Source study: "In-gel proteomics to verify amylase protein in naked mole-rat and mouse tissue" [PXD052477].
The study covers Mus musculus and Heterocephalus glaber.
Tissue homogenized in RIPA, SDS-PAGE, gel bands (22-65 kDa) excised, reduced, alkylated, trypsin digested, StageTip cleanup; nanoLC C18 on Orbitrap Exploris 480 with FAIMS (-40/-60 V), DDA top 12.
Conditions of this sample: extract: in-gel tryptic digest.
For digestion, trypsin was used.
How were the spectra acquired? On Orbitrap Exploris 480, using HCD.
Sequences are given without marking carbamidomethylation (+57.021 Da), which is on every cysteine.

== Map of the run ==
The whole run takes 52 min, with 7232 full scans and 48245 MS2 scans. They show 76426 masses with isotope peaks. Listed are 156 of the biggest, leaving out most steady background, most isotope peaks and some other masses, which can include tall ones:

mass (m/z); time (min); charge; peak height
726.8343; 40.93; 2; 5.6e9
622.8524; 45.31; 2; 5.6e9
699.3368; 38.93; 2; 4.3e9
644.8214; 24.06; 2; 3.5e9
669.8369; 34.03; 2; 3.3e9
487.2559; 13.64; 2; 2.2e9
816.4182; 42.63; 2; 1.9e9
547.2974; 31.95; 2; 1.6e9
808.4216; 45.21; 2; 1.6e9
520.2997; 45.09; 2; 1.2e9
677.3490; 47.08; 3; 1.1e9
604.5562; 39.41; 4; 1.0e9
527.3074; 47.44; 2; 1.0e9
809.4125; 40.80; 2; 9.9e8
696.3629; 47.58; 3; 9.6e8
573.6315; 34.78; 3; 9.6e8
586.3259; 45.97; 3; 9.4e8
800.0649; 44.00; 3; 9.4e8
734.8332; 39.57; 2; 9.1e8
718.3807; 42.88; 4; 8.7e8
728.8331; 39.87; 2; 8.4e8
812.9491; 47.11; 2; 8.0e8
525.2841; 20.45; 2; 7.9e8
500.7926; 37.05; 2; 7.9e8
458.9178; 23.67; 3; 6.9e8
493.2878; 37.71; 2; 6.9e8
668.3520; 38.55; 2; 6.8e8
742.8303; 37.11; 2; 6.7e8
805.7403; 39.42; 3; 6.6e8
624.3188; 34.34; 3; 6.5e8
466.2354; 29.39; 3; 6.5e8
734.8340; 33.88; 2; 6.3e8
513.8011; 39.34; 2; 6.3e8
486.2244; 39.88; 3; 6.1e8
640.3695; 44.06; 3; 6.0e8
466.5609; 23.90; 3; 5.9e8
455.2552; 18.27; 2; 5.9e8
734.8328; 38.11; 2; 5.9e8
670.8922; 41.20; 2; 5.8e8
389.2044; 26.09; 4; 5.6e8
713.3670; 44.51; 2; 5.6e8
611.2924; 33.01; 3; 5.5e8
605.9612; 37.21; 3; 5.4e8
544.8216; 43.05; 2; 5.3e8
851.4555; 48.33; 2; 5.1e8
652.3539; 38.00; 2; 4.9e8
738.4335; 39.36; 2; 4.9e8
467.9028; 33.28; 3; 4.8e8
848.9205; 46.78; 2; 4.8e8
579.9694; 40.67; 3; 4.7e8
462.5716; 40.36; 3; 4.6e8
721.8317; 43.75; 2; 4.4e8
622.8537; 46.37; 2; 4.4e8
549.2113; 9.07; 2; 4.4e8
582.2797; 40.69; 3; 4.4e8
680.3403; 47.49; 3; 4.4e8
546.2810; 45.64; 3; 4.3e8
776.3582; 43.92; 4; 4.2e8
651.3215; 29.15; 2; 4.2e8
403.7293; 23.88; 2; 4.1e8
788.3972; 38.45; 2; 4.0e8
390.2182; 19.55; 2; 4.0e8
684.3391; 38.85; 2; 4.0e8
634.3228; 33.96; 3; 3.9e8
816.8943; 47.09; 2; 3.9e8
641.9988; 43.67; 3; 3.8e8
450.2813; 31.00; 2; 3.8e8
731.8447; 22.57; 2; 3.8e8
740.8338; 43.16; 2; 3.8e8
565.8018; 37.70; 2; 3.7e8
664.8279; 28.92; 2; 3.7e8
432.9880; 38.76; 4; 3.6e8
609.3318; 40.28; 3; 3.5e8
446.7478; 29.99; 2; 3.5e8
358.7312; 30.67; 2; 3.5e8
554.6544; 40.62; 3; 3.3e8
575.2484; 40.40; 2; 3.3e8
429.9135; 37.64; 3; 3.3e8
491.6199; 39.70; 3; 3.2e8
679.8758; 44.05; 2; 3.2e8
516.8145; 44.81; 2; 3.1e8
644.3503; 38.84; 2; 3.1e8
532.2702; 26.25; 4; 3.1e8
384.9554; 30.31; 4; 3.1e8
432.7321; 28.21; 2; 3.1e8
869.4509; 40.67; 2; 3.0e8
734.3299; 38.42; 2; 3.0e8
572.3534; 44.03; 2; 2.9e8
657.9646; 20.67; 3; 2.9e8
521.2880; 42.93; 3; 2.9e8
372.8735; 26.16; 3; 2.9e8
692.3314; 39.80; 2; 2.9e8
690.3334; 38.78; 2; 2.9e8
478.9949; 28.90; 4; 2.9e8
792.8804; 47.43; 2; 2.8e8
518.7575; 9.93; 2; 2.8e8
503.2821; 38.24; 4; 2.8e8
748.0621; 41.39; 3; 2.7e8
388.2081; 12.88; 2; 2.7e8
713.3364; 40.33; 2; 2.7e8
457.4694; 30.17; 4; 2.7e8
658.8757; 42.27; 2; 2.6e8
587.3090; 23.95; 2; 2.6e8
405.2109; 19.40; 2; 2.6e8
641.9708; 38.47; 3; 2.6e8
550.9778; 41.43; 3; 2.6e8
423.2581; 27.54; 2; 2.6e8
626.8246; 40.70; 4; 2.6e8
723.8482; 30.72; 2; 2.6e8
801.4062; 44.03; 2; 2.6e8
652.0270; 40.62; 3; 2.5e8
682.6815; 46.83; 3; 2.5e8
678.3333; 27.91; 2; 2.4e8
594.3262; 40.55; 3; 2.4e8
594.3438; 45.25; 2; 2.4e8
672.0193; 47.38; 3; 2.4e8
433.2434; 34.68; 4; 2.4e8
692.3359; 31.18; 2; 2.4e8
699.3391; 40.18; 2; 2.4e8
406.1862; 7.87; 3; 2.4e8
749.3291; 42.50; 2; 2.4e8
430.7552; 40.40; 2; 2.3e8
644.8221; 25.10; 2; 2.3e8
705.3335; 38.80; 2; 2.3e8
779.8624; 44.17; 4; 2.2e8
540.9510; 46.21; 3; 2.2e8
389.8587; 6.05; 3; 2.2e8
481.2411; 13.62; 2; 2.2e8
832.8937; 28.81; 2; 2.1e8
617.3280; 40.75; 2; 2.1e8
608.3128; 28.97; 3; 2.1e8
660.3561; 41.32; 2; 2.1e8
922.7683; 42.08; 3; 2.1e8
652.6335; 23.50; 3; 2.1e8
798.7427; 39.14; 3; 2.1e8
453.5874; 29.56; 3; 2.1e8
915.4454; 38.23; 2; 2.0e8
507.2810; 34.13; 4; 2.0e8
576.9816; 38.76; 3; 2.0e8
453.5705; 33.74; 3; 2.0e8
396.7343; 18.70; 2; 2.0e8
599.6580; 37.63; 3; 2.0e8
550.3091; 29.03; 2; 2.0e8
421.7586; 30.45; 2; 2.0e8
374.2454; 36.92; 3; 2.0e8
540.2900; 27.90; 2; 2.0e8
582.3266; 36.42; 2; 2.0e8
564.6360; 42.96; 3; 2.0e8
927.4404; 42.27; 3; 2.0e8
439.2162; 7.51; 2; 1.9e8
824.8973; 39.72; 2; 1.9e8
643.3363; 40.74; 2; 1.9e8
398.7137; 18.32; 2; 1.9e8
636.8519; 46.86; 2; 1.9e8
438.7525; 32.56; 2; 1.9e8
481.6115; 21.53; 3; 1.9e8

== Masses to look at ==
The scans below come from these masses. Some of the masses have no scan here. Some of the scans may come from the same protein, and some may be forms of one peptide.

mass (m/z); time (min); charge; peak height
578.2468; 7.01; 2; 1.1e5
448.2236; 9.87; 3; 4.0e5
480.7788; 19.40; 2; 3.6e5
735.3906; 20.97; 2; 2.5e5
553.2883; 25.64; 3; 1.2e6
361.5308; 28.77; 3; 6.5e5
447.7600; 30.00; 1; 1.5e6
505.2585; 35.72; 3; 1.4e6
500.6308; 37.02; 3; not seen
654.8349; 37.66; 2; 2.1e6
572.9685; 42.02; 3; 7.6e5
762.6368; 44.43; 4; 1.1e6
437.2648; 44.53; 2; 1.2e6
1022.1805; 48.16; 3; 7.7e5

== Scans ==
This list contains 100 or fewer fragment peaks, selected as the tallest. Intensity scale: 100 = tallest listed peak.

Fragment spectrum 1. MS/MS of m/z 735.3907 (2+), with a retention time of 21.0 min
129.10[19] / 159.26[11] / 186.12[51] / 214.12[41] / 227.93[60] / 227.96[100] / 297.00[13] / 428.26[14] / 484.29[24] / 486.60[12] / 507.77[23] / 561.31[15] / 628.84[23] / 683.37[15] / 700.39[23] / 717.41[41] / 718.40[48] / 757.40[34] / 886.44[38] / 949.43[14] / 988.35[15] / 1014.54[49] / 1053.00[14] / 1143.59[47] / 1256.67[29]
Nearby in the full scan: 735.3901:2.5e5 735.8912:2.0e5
Matched peaks: y(7) at 757.40, y(8) at 886.44, y(9) at 1014.54, y(9)²⁺ at 507.77, y(10) at 1143.59, y(11) at 1256.67, y(11)²⁺ at 628.84, b(2) at 214.12, a(2) at 186.12
Top hit: NVLEKETNNPGVR (confidence 99%)
From: Acid sphingomyelinase-like phosphodiesterase (Smpdl3a, A0AAX6PW61, Heterocephalus glaber)

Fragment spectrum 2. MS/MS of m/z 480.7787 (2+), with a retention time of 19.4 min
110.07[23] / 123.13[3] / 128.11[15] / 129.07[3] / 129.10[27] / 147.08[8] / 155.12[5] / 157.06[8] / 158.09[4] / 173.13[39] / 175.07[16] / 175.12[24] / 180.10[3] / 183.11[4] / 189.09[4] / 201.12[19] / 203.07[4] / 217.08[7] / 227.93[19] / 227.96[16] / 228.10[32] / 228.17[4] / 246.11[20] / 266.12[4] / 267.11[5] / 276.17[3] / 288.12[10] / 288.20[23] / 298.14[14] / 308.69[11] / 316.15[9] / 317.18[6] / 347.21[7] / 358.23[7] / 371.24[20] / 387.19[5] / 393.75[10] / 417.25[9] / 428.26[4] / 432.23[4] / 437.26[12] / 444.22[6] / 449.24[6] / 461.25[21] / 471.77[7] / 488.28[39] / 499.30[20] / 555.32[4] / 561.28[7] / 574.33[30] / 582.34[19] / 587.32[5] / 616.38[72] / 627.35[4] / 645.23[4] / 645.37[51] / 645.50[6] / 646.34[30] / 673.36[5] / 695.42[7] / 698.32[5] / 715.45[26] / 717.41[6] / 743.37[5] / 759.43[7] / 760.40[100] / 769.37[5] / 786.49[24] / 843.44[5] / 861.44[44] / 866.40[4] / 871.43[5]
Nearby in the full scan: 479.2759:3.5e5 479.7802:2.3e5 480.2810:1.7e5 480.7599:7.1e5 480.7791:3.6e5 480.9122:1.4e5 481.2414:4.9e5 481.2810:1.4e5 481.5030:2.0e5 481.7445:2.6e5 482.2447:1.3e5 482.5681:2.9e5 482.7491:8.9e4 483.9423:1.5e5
Matched peaks: y(1) at 175.12, y(2) at 288.20, y(3) at 417.25, y(4) at 488.28, y(5) at 616.38, y(5)²⁺ at 308.69, y(6) at 715.45, y(6)²⁺ at 358.23, y(7) at 786.49, y(7)²⁺ at 393.75, y(8)²⁺ at 437.26, b(2) at 175.07, b(3) at 246.11, b(7) at 673.36, y(1)-NH3 at 158.09, y(8)-H2O²⁺ at 428.26, b(2)-H2O at 157.06, b(3)-H2O at 228.10, a(2) at 147.08, parent-H2O²⁺ at 471.77
Top hit: SSAVKAELR (confidence 99%)
From: Serine/threonine-protein phosphatase 2A 65 kDa regulatory subunit A alpha isoform (Ppp2r1a, Q76MZ3, Mus musculus)

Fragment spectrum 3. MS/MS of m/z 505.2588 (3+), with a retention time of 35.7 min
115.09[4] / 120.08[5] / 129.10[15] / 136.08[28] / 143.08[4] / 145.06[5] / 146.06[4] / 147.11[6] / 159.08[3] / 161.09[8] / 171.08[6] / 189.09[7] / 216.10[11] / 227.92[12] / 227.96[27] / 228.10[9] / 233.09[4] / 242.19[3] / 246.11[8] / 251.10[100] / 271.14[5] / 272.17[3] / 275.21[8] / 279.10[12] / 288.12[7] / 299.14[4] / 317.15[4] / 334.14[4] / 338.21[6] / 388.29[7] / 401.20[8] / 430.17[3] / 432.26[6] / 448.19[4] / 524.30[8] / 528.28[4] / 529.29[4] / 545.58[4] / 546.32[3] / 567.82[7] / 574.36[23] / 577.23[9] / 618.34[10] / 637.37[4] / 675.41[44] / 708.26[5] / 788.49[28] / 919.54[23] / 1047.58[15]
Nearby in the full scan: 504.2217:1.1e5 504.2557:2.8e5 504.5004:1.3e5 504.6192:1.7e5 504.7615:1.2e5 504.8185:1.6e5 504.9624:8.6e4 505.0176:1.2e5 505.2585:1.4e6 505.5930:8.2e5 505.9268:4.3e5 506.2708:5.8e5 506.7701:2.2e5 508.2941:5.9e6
Matched peaks: y(1) at 147.11, y(2) at 275.21, y(3) at 388.29, y(5) at 574.36, y(6) at 675.41, y(6)²⁺ at 338.21, y(7) at 788.49, y(8) at 919.54, y(10) at 1047.58, y(10)²⁺ at 524.30, y(11)²⁺ at 567.82, y(12)²⁺ at 618.34, b(2) at 279.10, y(1)-H2O at 129.10, b(6)-H2O at 577.23, b(7)-H2O at 708.26, a(2) at 251.10, internal SG at 145.06, internal TG at 159.08, internal TS-CO at 161.09, internal TS-H2O at 171.08, internal TS at 189.09, internal SGA at 216.10, internal TSG-H2O at 228.10, internal LK at 242.19, internal TSG at 246.11, internal TGE at 288.12, internal TSGA at 317.15, internal LTGE at 401.20, immonium Y at 136.08
Top hit: DYTSGAMLTGELKK (confidence 99%)
From: Tryptophan--tRNA ligase, cytoplasmic (Wars1, P32921, Mus musculus)

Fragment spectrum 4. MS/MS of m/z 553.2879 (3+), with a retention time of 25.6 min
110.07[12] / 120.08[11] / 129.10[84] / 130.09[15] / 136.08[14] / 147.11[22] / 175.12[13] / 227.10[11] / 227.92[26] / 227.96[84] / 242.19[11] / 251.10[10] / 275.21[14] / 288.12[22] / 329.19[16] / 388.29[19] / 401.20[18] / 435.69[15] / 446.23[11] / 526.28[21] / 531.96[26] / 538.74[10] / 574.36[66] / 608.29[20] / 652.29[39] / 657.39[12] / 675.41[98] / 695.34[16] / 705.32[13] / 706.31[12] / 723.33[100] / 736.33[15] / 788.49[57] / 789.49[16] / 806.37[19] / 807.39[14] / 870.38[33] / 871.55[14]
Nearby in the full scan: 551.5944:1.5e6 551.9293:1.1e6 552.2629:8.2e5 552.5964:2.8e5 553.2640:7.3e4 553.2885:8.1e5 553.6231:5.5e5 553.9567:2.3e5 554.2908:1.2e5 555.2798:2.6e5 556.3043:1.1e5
Compared with scan 3, this peptide measures about 144.09 Da heavier. The peaks in common include that scan's y(1), y(2), y(3), y(5), y(6) and y(7).
Matched peaks: y(1) at 147.11, y(2) at 275.21, y(3) at 388.29, y(5) at 574.36, y(6) at 675.41, y(7) at 788.49, b(6) at 652.29, b(7) at 723.33, b(8) at 870.38, b(8)²⁺ at 435.69, y(1)-H2O at 129.10, y(1)-NH3 at 130.09, y(6)-H2O at 657.39, y(6)-H2O²⁺ at 329.19, b(2)-NH3 at 227.10, b(7)-H2O at 705.32, b(7)-NH3 at 706.31, b(8)-CH4SO at 806.37, a(7) at 695.34, parent-CH4SO³⁺ at 531.96, internal LK at 242.19, internal TGE at 288.12, internal LTGE at 401.20, immonium Y at 136.08
Top hit: KDYTSGAM(ox)LTGELKK (confidence 99%)
From: Tryptophan--tRNA ligase, cytoplasmic (Wars1, P32921, Mus musculus)

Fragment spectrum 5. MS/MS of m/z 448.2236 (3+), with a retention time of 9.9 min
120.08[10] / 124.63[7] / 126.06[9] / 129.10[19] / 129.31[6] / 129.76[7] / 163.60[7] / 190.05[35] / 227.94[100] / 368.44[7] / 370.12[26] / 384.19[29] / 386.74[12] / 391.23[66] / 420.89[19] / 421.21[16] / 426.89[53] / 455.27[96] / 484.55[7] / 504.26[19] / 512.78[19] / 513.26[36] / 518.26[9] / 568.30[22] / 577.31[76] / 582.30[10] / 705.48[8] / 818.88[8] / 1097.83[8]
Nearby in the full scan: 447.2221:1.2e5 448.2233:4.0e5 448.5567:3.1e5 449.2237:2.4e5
Matched peaks: y(6)²⁺ at 386.74, y(7)²⁺ at 455.27, y(8)²⁺ at 512.78, y(9)²⁺ at 577.31, b(1) at 190.05, y(1)-H2O at 129.10, y(9)-H2O²⁺ at 568.30, b(3)-CH4SO at 370.12, parent-CH4SO³⁺ at 426.89
Top hit: (ac)-M(ox)EDHREALRK (confidence 80%)
From: Fibronectin type III and SPRY domain-containing protein 1 (Fsd1, A0AAX6Q6A3, Heterocephalus glaber), if the peptide is right

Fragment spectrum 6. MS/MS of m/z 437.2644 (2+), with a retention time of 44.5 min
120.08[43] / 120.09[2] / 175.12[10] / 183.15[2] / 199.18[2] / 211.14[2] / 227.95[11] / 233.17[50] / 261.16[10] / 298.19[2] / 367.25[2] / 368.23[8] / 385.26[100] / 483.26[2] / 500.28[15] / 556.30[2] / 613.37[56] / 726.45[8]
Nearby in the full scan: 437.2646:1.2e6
Matched peaks: y(1) at 175.12, y(3) at 385.26, y(5) at 613.37, y(6) at 726.45, b(2) at 261.16, y(3)-H2O at 367.25, y(3)-NH3 at 368.23, a(2) at 233.17, internal LP-CO at 183.15, internal LP at 211.14, immonium F at 120.08
Top hit: FLDLPIR (confidence 60%); FLLDPIR (confidence 35%)
Two adjacent residues could be the other way round.
From: Protein Wnt-16 (Wnt16, Q9QYS1, Mus musculus), if the peptide is right

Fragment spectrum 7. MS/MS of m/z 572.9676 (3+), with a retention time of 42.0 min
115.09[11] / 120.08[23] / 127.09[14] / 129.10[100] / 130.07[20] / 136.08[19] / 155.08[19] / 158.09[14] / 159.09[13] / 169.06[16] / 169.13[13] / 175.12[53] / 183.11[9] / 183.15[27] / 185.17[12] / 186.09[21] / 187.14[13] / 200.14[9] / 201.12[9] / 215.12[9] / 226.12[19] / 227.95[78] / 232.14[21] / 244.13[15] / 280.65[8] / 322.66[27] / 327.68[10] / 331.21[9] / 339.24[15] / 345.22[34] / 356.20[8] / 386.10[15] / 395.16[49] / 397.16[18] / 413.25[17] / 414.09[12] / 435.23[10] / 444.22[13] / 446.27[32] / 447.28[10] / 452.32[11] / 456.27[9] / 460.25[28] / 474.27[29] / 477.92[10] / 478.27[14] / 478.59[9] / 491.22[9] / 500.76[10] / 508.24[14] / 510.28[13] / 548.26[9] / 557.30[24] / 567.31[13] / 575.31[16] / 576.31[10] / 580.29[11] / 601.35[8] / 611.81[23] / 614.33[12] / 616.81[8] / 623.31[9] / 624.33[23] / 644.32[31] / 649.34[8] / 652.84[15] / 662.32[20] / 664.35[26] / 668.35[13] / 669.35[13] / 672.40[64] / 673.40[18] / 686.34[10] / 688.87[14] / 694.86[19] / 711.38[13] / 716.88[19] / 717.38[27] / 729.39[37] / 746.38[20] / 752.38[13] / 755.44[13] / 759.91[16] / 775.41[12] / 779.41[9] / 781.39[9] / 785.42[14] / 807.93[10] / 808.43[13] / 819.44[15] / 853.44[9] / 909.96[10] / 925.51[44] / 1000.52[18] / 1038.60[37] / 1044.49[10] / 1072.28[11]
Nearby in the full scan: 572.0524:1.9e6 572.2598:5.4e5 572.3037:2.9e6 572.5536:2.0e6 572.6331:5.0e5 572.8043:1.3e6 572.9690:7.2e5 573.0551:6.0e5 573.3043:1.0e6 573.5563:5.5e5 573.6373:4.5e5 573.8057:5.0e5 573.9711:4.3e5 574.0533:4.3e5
Matched peaks: y(1) at 175.12, y(3) at 345.22, y(4) at 474.27, y(6) at 672.40, y(7) at 819.44, b(5) at 614.33, b(6) at 711.38, b(6)²⁺ at 356.20, b(8) at 1044.49, b(11)²⁺ at 686.34, y(1)-NH3 at 158.09, y(7)-CH4SO at 755.44, immonium W at 159.09
Top hit: LKEDQPWM(ox)VVEGIR with an M+1 precursor (confidence 70%)
From: Fibronectin type III and SPRY domain-containing protein 1 (Fsd1, A0AAX6Q6A3, Heterocephalus glaber), if the peptide is right

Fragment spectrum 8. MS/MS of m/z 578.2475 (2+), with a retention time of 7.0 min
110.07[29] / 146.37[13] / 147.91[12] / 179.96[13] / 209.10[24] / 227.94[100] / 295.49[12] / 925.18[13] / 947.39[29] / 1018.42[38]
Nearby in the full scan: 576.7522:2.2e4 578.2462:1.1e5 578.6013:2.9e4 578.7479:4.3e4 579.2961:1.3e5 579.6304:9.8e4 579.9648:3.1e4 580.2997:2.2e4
Matched peaks: y(7) at 947.39, y(8) at 1018.42, b(2) at 209.10, immonium H at 110.07
Top hit: HAEQECPER (confidence 90%)
From: TNF receptor-associated factor (GW7_13122, G5BEI4, Heterocephalus glaber)

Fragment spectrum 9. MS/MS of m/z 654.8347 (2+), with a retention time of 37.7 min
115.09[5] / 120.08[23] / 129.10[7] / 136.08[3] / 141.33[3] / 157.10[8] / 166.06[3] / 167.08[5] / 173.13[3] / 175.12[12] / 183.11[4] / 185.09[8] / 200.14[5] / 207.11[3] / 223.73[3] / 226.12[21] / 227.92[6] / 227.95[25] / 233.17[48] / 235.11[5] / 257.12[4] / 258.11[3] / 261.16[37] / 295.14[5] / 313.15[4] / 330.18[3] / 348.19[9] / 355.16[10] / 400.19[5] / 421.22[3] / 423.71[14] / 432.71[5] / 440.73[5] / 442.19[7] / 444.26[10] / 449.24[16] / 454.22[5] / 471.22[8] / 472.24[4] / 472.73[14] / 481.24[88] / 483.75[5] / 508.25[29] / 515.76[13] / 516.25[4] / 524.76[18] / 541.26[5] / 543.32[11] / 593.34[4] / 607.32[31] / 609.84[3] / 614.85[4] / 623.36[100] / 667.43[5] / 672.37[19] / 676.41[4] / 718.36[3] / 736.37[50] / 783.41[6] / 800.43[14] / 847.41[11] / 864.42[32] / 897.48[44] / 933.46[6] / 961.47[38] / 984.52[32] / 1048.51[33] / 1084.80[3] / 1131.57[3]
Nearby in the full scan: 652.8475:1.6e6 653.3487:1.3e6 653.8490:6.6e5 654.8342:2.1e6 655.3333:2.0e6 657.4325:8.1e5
Matched peaks: y(1) at 175.12, y(3) at 421.22, y(4) at 508.25, y(5) at 607.32, y(6) at 736.37, y(7) at 864.42, y(7)²⁺ at 432.71, y(8) at 961.47, y(8)²⁺ at 481.24, y(9) at 1048.51, y(9)²⁺ at 524.76, b(2) at 261.16, b(3) at 348.19, y(4)-CH4SO at 444.26, y(5)-CH4SO at 543.32, y(6)-CH4SO at 672.37, y(6)-H2O at 718.36, y(7)-CH4SO at 800.43, y(7)-NH3 at 847.41, y(7)-H2O²⁺ at 423.71, y(8)-CH4SO at 897.48, y(8)-CH4SO²⁺ at 449.24, y(8)-H2O²⁺ at 472.24, y(8)-NH3²⁺ at 472.73, y(9)-CH4SO at 984.52, y(9)-H2O²⁺ at 515.76, y(9)-NH3²⁺ at 516.25, b(3)-H2O at 330.18, b(7)-H2O at 783.41, a(2) at 233.17, internal SP-CO at 157.10, internal SP-H2O at 167.08, internal SP at 185.09, internal FS-CO at 207.11, internal PQ at 226.12, internal FS at 235.11, internal QE at 258.11, internal SPQ-H2O at 295.14, internal SPQ at 313.15, internal PQE at 355.16, internal SPQE at 442.19, internal PQEVS at 541.26, immonium F at 120.08
Top hit: LFSPQEVSM(ox)VR (confidence 99%)
From: Protein cereblon (CRBN, G5BKR9, Heterocephalus glaber)

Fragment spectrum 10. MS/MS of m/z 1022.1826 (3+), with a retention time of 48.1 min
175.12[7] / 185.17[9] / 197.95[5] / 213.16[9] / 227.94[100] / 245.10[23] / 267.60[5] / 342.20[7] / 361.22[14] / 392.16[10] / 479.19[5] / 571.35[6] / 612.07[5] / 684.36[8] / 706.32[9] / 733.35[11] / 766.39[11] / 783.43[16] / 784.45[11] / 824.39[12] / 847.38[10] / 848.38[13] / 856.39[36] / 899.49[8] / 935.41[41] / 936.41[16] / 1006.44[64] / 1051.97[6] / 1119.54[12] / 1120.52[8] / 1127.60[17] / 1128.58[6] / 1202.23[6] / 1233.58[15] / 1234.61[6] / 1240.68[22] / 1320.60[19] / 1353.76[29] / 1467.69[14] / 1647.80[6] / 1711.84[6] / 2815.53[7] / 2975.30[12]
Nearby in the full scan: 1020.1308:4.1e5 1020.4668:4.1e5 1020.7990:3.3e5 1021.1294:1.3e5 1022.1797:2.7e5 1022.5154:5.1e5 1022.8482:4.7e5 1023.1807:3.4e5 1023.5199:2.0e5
Matched peaks: y(1) at 175.12, y(3) at 361.22, y(6) at 733.35, y(7) at 848.38, y(8) at 935.41, y(9) at 1006.44, y(10) at 1119.54, y(11) at 1233.58, y(12) at 1320.60, y(13) at 1467.69, y(15)²⁺ at 856.39, b(2) at 213.16, b(3) at 342.20, b(6) at 684.36, b(7) at 783.43, b(10) at 1127.60, b(11) at 1240.68, b(12) at 1353.76, y(15)-CH4SO²⁺ at 824.39, y(15)-H2O²⁺ at 847.38, b(7)-NH3 at 766.39, a(2) at 185.17, internal PM(ox) at 245.10, internal PM(ox)F at 392.16, internal PM(ox)FS at 479.19, internal PM(ox)FSNL at 706.32
Top hit: VLELDNVKSEIIPM(ox)FSNLASDEQDSVR (confidence 99%)
From: Serine/threonine-protein phosphatase 2A 65 kDa regulatory subunit A alpha isoform (Ppp2r1a, Q76MZ3, Mus musculus)

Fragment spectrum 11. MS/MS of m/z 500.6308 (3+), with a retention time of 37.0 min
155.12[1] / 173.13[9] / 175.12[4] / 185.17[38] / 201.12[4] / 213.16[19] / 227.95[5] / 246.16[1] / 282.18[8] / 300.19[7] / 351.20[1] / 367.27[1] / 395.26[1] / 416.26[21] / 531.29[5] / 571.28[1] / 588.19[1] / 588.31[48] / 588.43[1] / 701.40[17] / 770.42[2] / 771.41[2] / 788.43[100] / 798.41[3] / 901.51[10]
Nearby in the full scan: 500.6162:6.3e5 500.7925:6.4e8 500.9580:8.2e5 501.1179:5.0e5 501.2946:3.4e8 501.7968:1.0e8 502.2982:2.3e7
Matched peaks: nothing assigned
Top hit: no reliable match
Several fragments fit a peptide of similar m/z: VLSIGDGIAR, 2+, precursor 500.79. Ions: y(1) at 175.12, b(2) at 213.16, y(2) at 246.16, b(3) at 300.19, y(4) at 416.26, y(5) at 531.29, y(6) at 588.31, y(7) at 701.40, y(8) at 788.43, y(9) at 901.51

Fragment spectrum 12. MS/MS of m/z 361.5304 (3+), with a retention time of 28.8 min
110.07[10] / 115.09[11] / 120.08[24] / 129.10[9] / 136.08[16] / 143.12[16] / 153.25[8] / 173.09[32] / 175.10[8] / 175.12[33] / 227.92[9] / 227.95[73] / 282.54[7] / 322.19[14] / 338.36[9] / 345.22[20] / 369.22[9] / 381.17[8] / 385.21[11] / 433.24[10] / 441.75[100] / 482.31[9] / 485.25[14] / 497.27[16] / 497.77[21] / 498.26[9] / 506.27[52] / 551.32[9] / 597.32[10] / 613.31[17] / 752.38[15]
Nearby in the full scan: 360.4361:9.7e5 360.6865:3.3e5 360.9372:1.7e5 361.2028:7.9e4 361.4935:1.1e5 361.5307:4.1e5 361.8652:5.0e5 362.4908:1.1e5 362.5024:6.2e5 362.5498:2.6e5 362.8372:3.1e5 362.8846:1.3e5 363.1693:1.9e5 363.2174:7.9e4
Matched peaks: y(1) at 175.12, y(2) at 322.19, y(3) at 485.25, y(4) at 613.31, y(5)²⁺ at 385.21, y(6)²⁺ at 441.75, y(7)²⁺ at 506.27, y(5)-NH3 at 752.38, y(6)-NH3²⁺ at 433.24, y(7)-H2O²⁺ at 497.27, y(7)-NH3²⁺ at 497.77, a(2) at 173.09, immonium F at 120.08, immonium Y at 136.08
Top hit: AELRQYFR (confidence 99%)
From: Serine/threonine-protein phosphatase 2A 65 kDa regulatory subunit A alpha isoform (Ppp2r1a, Q76MZ3, Mus musculus)

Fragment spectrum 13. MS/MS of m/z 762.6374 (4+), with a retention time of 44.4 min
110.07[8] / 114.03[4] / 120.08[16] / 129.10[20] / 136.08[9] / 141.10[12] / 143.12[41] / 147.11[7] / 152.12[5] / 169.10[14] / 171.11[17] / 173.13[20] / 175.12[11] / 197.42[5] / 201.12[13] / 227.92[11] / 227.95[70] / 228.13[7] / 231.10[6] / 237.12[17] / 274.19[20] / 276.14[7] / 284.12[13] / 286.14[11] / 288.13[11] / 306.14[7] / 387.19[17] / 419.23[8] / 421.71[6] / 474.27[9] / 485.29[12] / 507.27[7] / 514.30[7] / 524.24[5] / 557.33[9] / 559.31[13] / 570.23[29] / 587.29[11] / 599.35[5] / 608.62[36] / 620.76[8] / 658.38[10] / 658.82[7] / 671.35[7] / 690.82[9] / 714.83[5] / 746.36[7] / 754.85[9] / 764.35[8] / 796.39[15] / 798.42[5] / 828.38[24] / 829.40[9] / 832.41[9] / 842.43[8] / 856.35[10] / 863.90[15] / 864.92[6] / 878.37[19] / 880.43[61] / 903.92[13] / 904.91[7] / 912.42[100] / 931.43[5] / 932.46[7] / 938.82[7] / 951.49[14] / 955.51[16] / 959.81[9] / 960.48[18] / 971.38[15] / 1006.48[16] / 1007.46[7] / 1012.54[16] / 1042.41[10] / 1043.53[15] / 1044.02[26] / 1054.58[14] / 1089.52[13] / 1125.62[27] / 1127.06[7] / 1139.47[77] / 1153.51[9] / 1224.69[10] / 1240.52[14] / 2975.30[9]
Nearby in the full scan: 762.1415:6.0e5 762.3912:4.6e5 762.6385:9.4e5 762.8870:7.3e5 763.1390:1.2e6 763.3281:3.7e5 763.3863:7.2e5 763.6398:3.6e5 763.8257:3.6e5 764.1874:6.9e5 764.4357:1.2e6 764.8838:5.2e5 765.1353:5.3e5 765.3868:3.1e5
Matched peaks: y(1) at 175.12, y(2) at 274.19, y(4) at 474.27, y(7) at 878.37, y(9) at 1153.51, y(11)²⁺ at 690.82, y(12)²⁺ at 754.85, y(13)²⁺ at 828.38, y(14)²⁺ at 863.90, y(15)²⁺ at 912.42, y(15)³⁺ at 608.62, y(25)³⁺ at 959.81, b(2) at 171.11, b(3) at 228.13, b(10) at 1012.54, b(11) at 1125.62, b(12) at 1224.69, y(11)-CH4SO²⁺ at 658.82, y(15)-CH4SO²⁺ at 880.43, y(15)-NH3²⁺ at 903.92, a(2) at 143.12, internal GPE at 284.12, immonium F at 120.08
Top hit: AVGPEITKTDLVPAFQNLM(ox)KDCEAEVR (confidence 99%)
From: Serine/threonine-protein phosphatase 2A 65 kDa regulatory subunit A alpha isoform (Ppp2r1a, Q76MZ3, Mus musculus)

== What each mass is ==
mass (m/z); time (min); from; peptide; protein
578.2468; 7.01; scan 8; HAEQECPER; TNF receptor-associated factor (G5BEI4)
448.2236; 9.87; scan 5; (ac)-M(ox)EDHREALRK (uncertain); Fsd1, if the peptide is right
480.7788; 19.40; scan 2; SSAVKAELR; Ppp2r1a
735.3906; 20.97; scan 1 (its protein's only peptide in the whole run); NVLEKETNNPGVR; Smpdl3a (rests on one peptide)
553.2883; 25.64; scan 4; KDYTSGAM(ox)LTGELKK; Wars1
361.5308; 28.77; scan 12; AELRQYFR; Ppp2r1a
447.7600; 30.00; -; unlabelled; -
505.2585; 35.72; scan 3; DYTSGAMLTGELKK; Wars1
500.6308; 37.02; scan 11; unlabelled; -
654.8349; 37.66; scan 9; LFSPQEVSM(ox)VR; CRBN
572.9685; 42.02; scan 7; LKEDQPWM(ox)VVEGIR with an M+1 precursor (uncertain); Fsd1, if the peptide is right
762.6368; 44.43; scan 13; AVGPEITKTDLVPAFQNLM(ox)KDCEAEVR; Ppp2r1a
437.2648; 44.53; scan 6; FLDLPIR (uncertain); Wnt16, if the peptide is right
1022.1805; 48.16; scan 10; VLELDNVKSEIIPM(ox)FSNLASDEQDSVR; Ppp2r1a

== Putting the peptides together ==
- Scans 2, 10, 12 and 13: 4 peptides of Serine/threonine-protein phosphatase 2A 65 kDa regulatory subunit A alpha isoform (Ppp2r1a, Q76MZ3, Mus musculus). These scans cover residues 159-171, 195-221 and 273-299 of its 589 residues.
- Scans 3 and 4: 2 peptides of Tryptophan--tRNA ligase, cytoplasmic (Wars1, P32921, Mus musculus). These scans cover residues 422-436 of its 481 residues.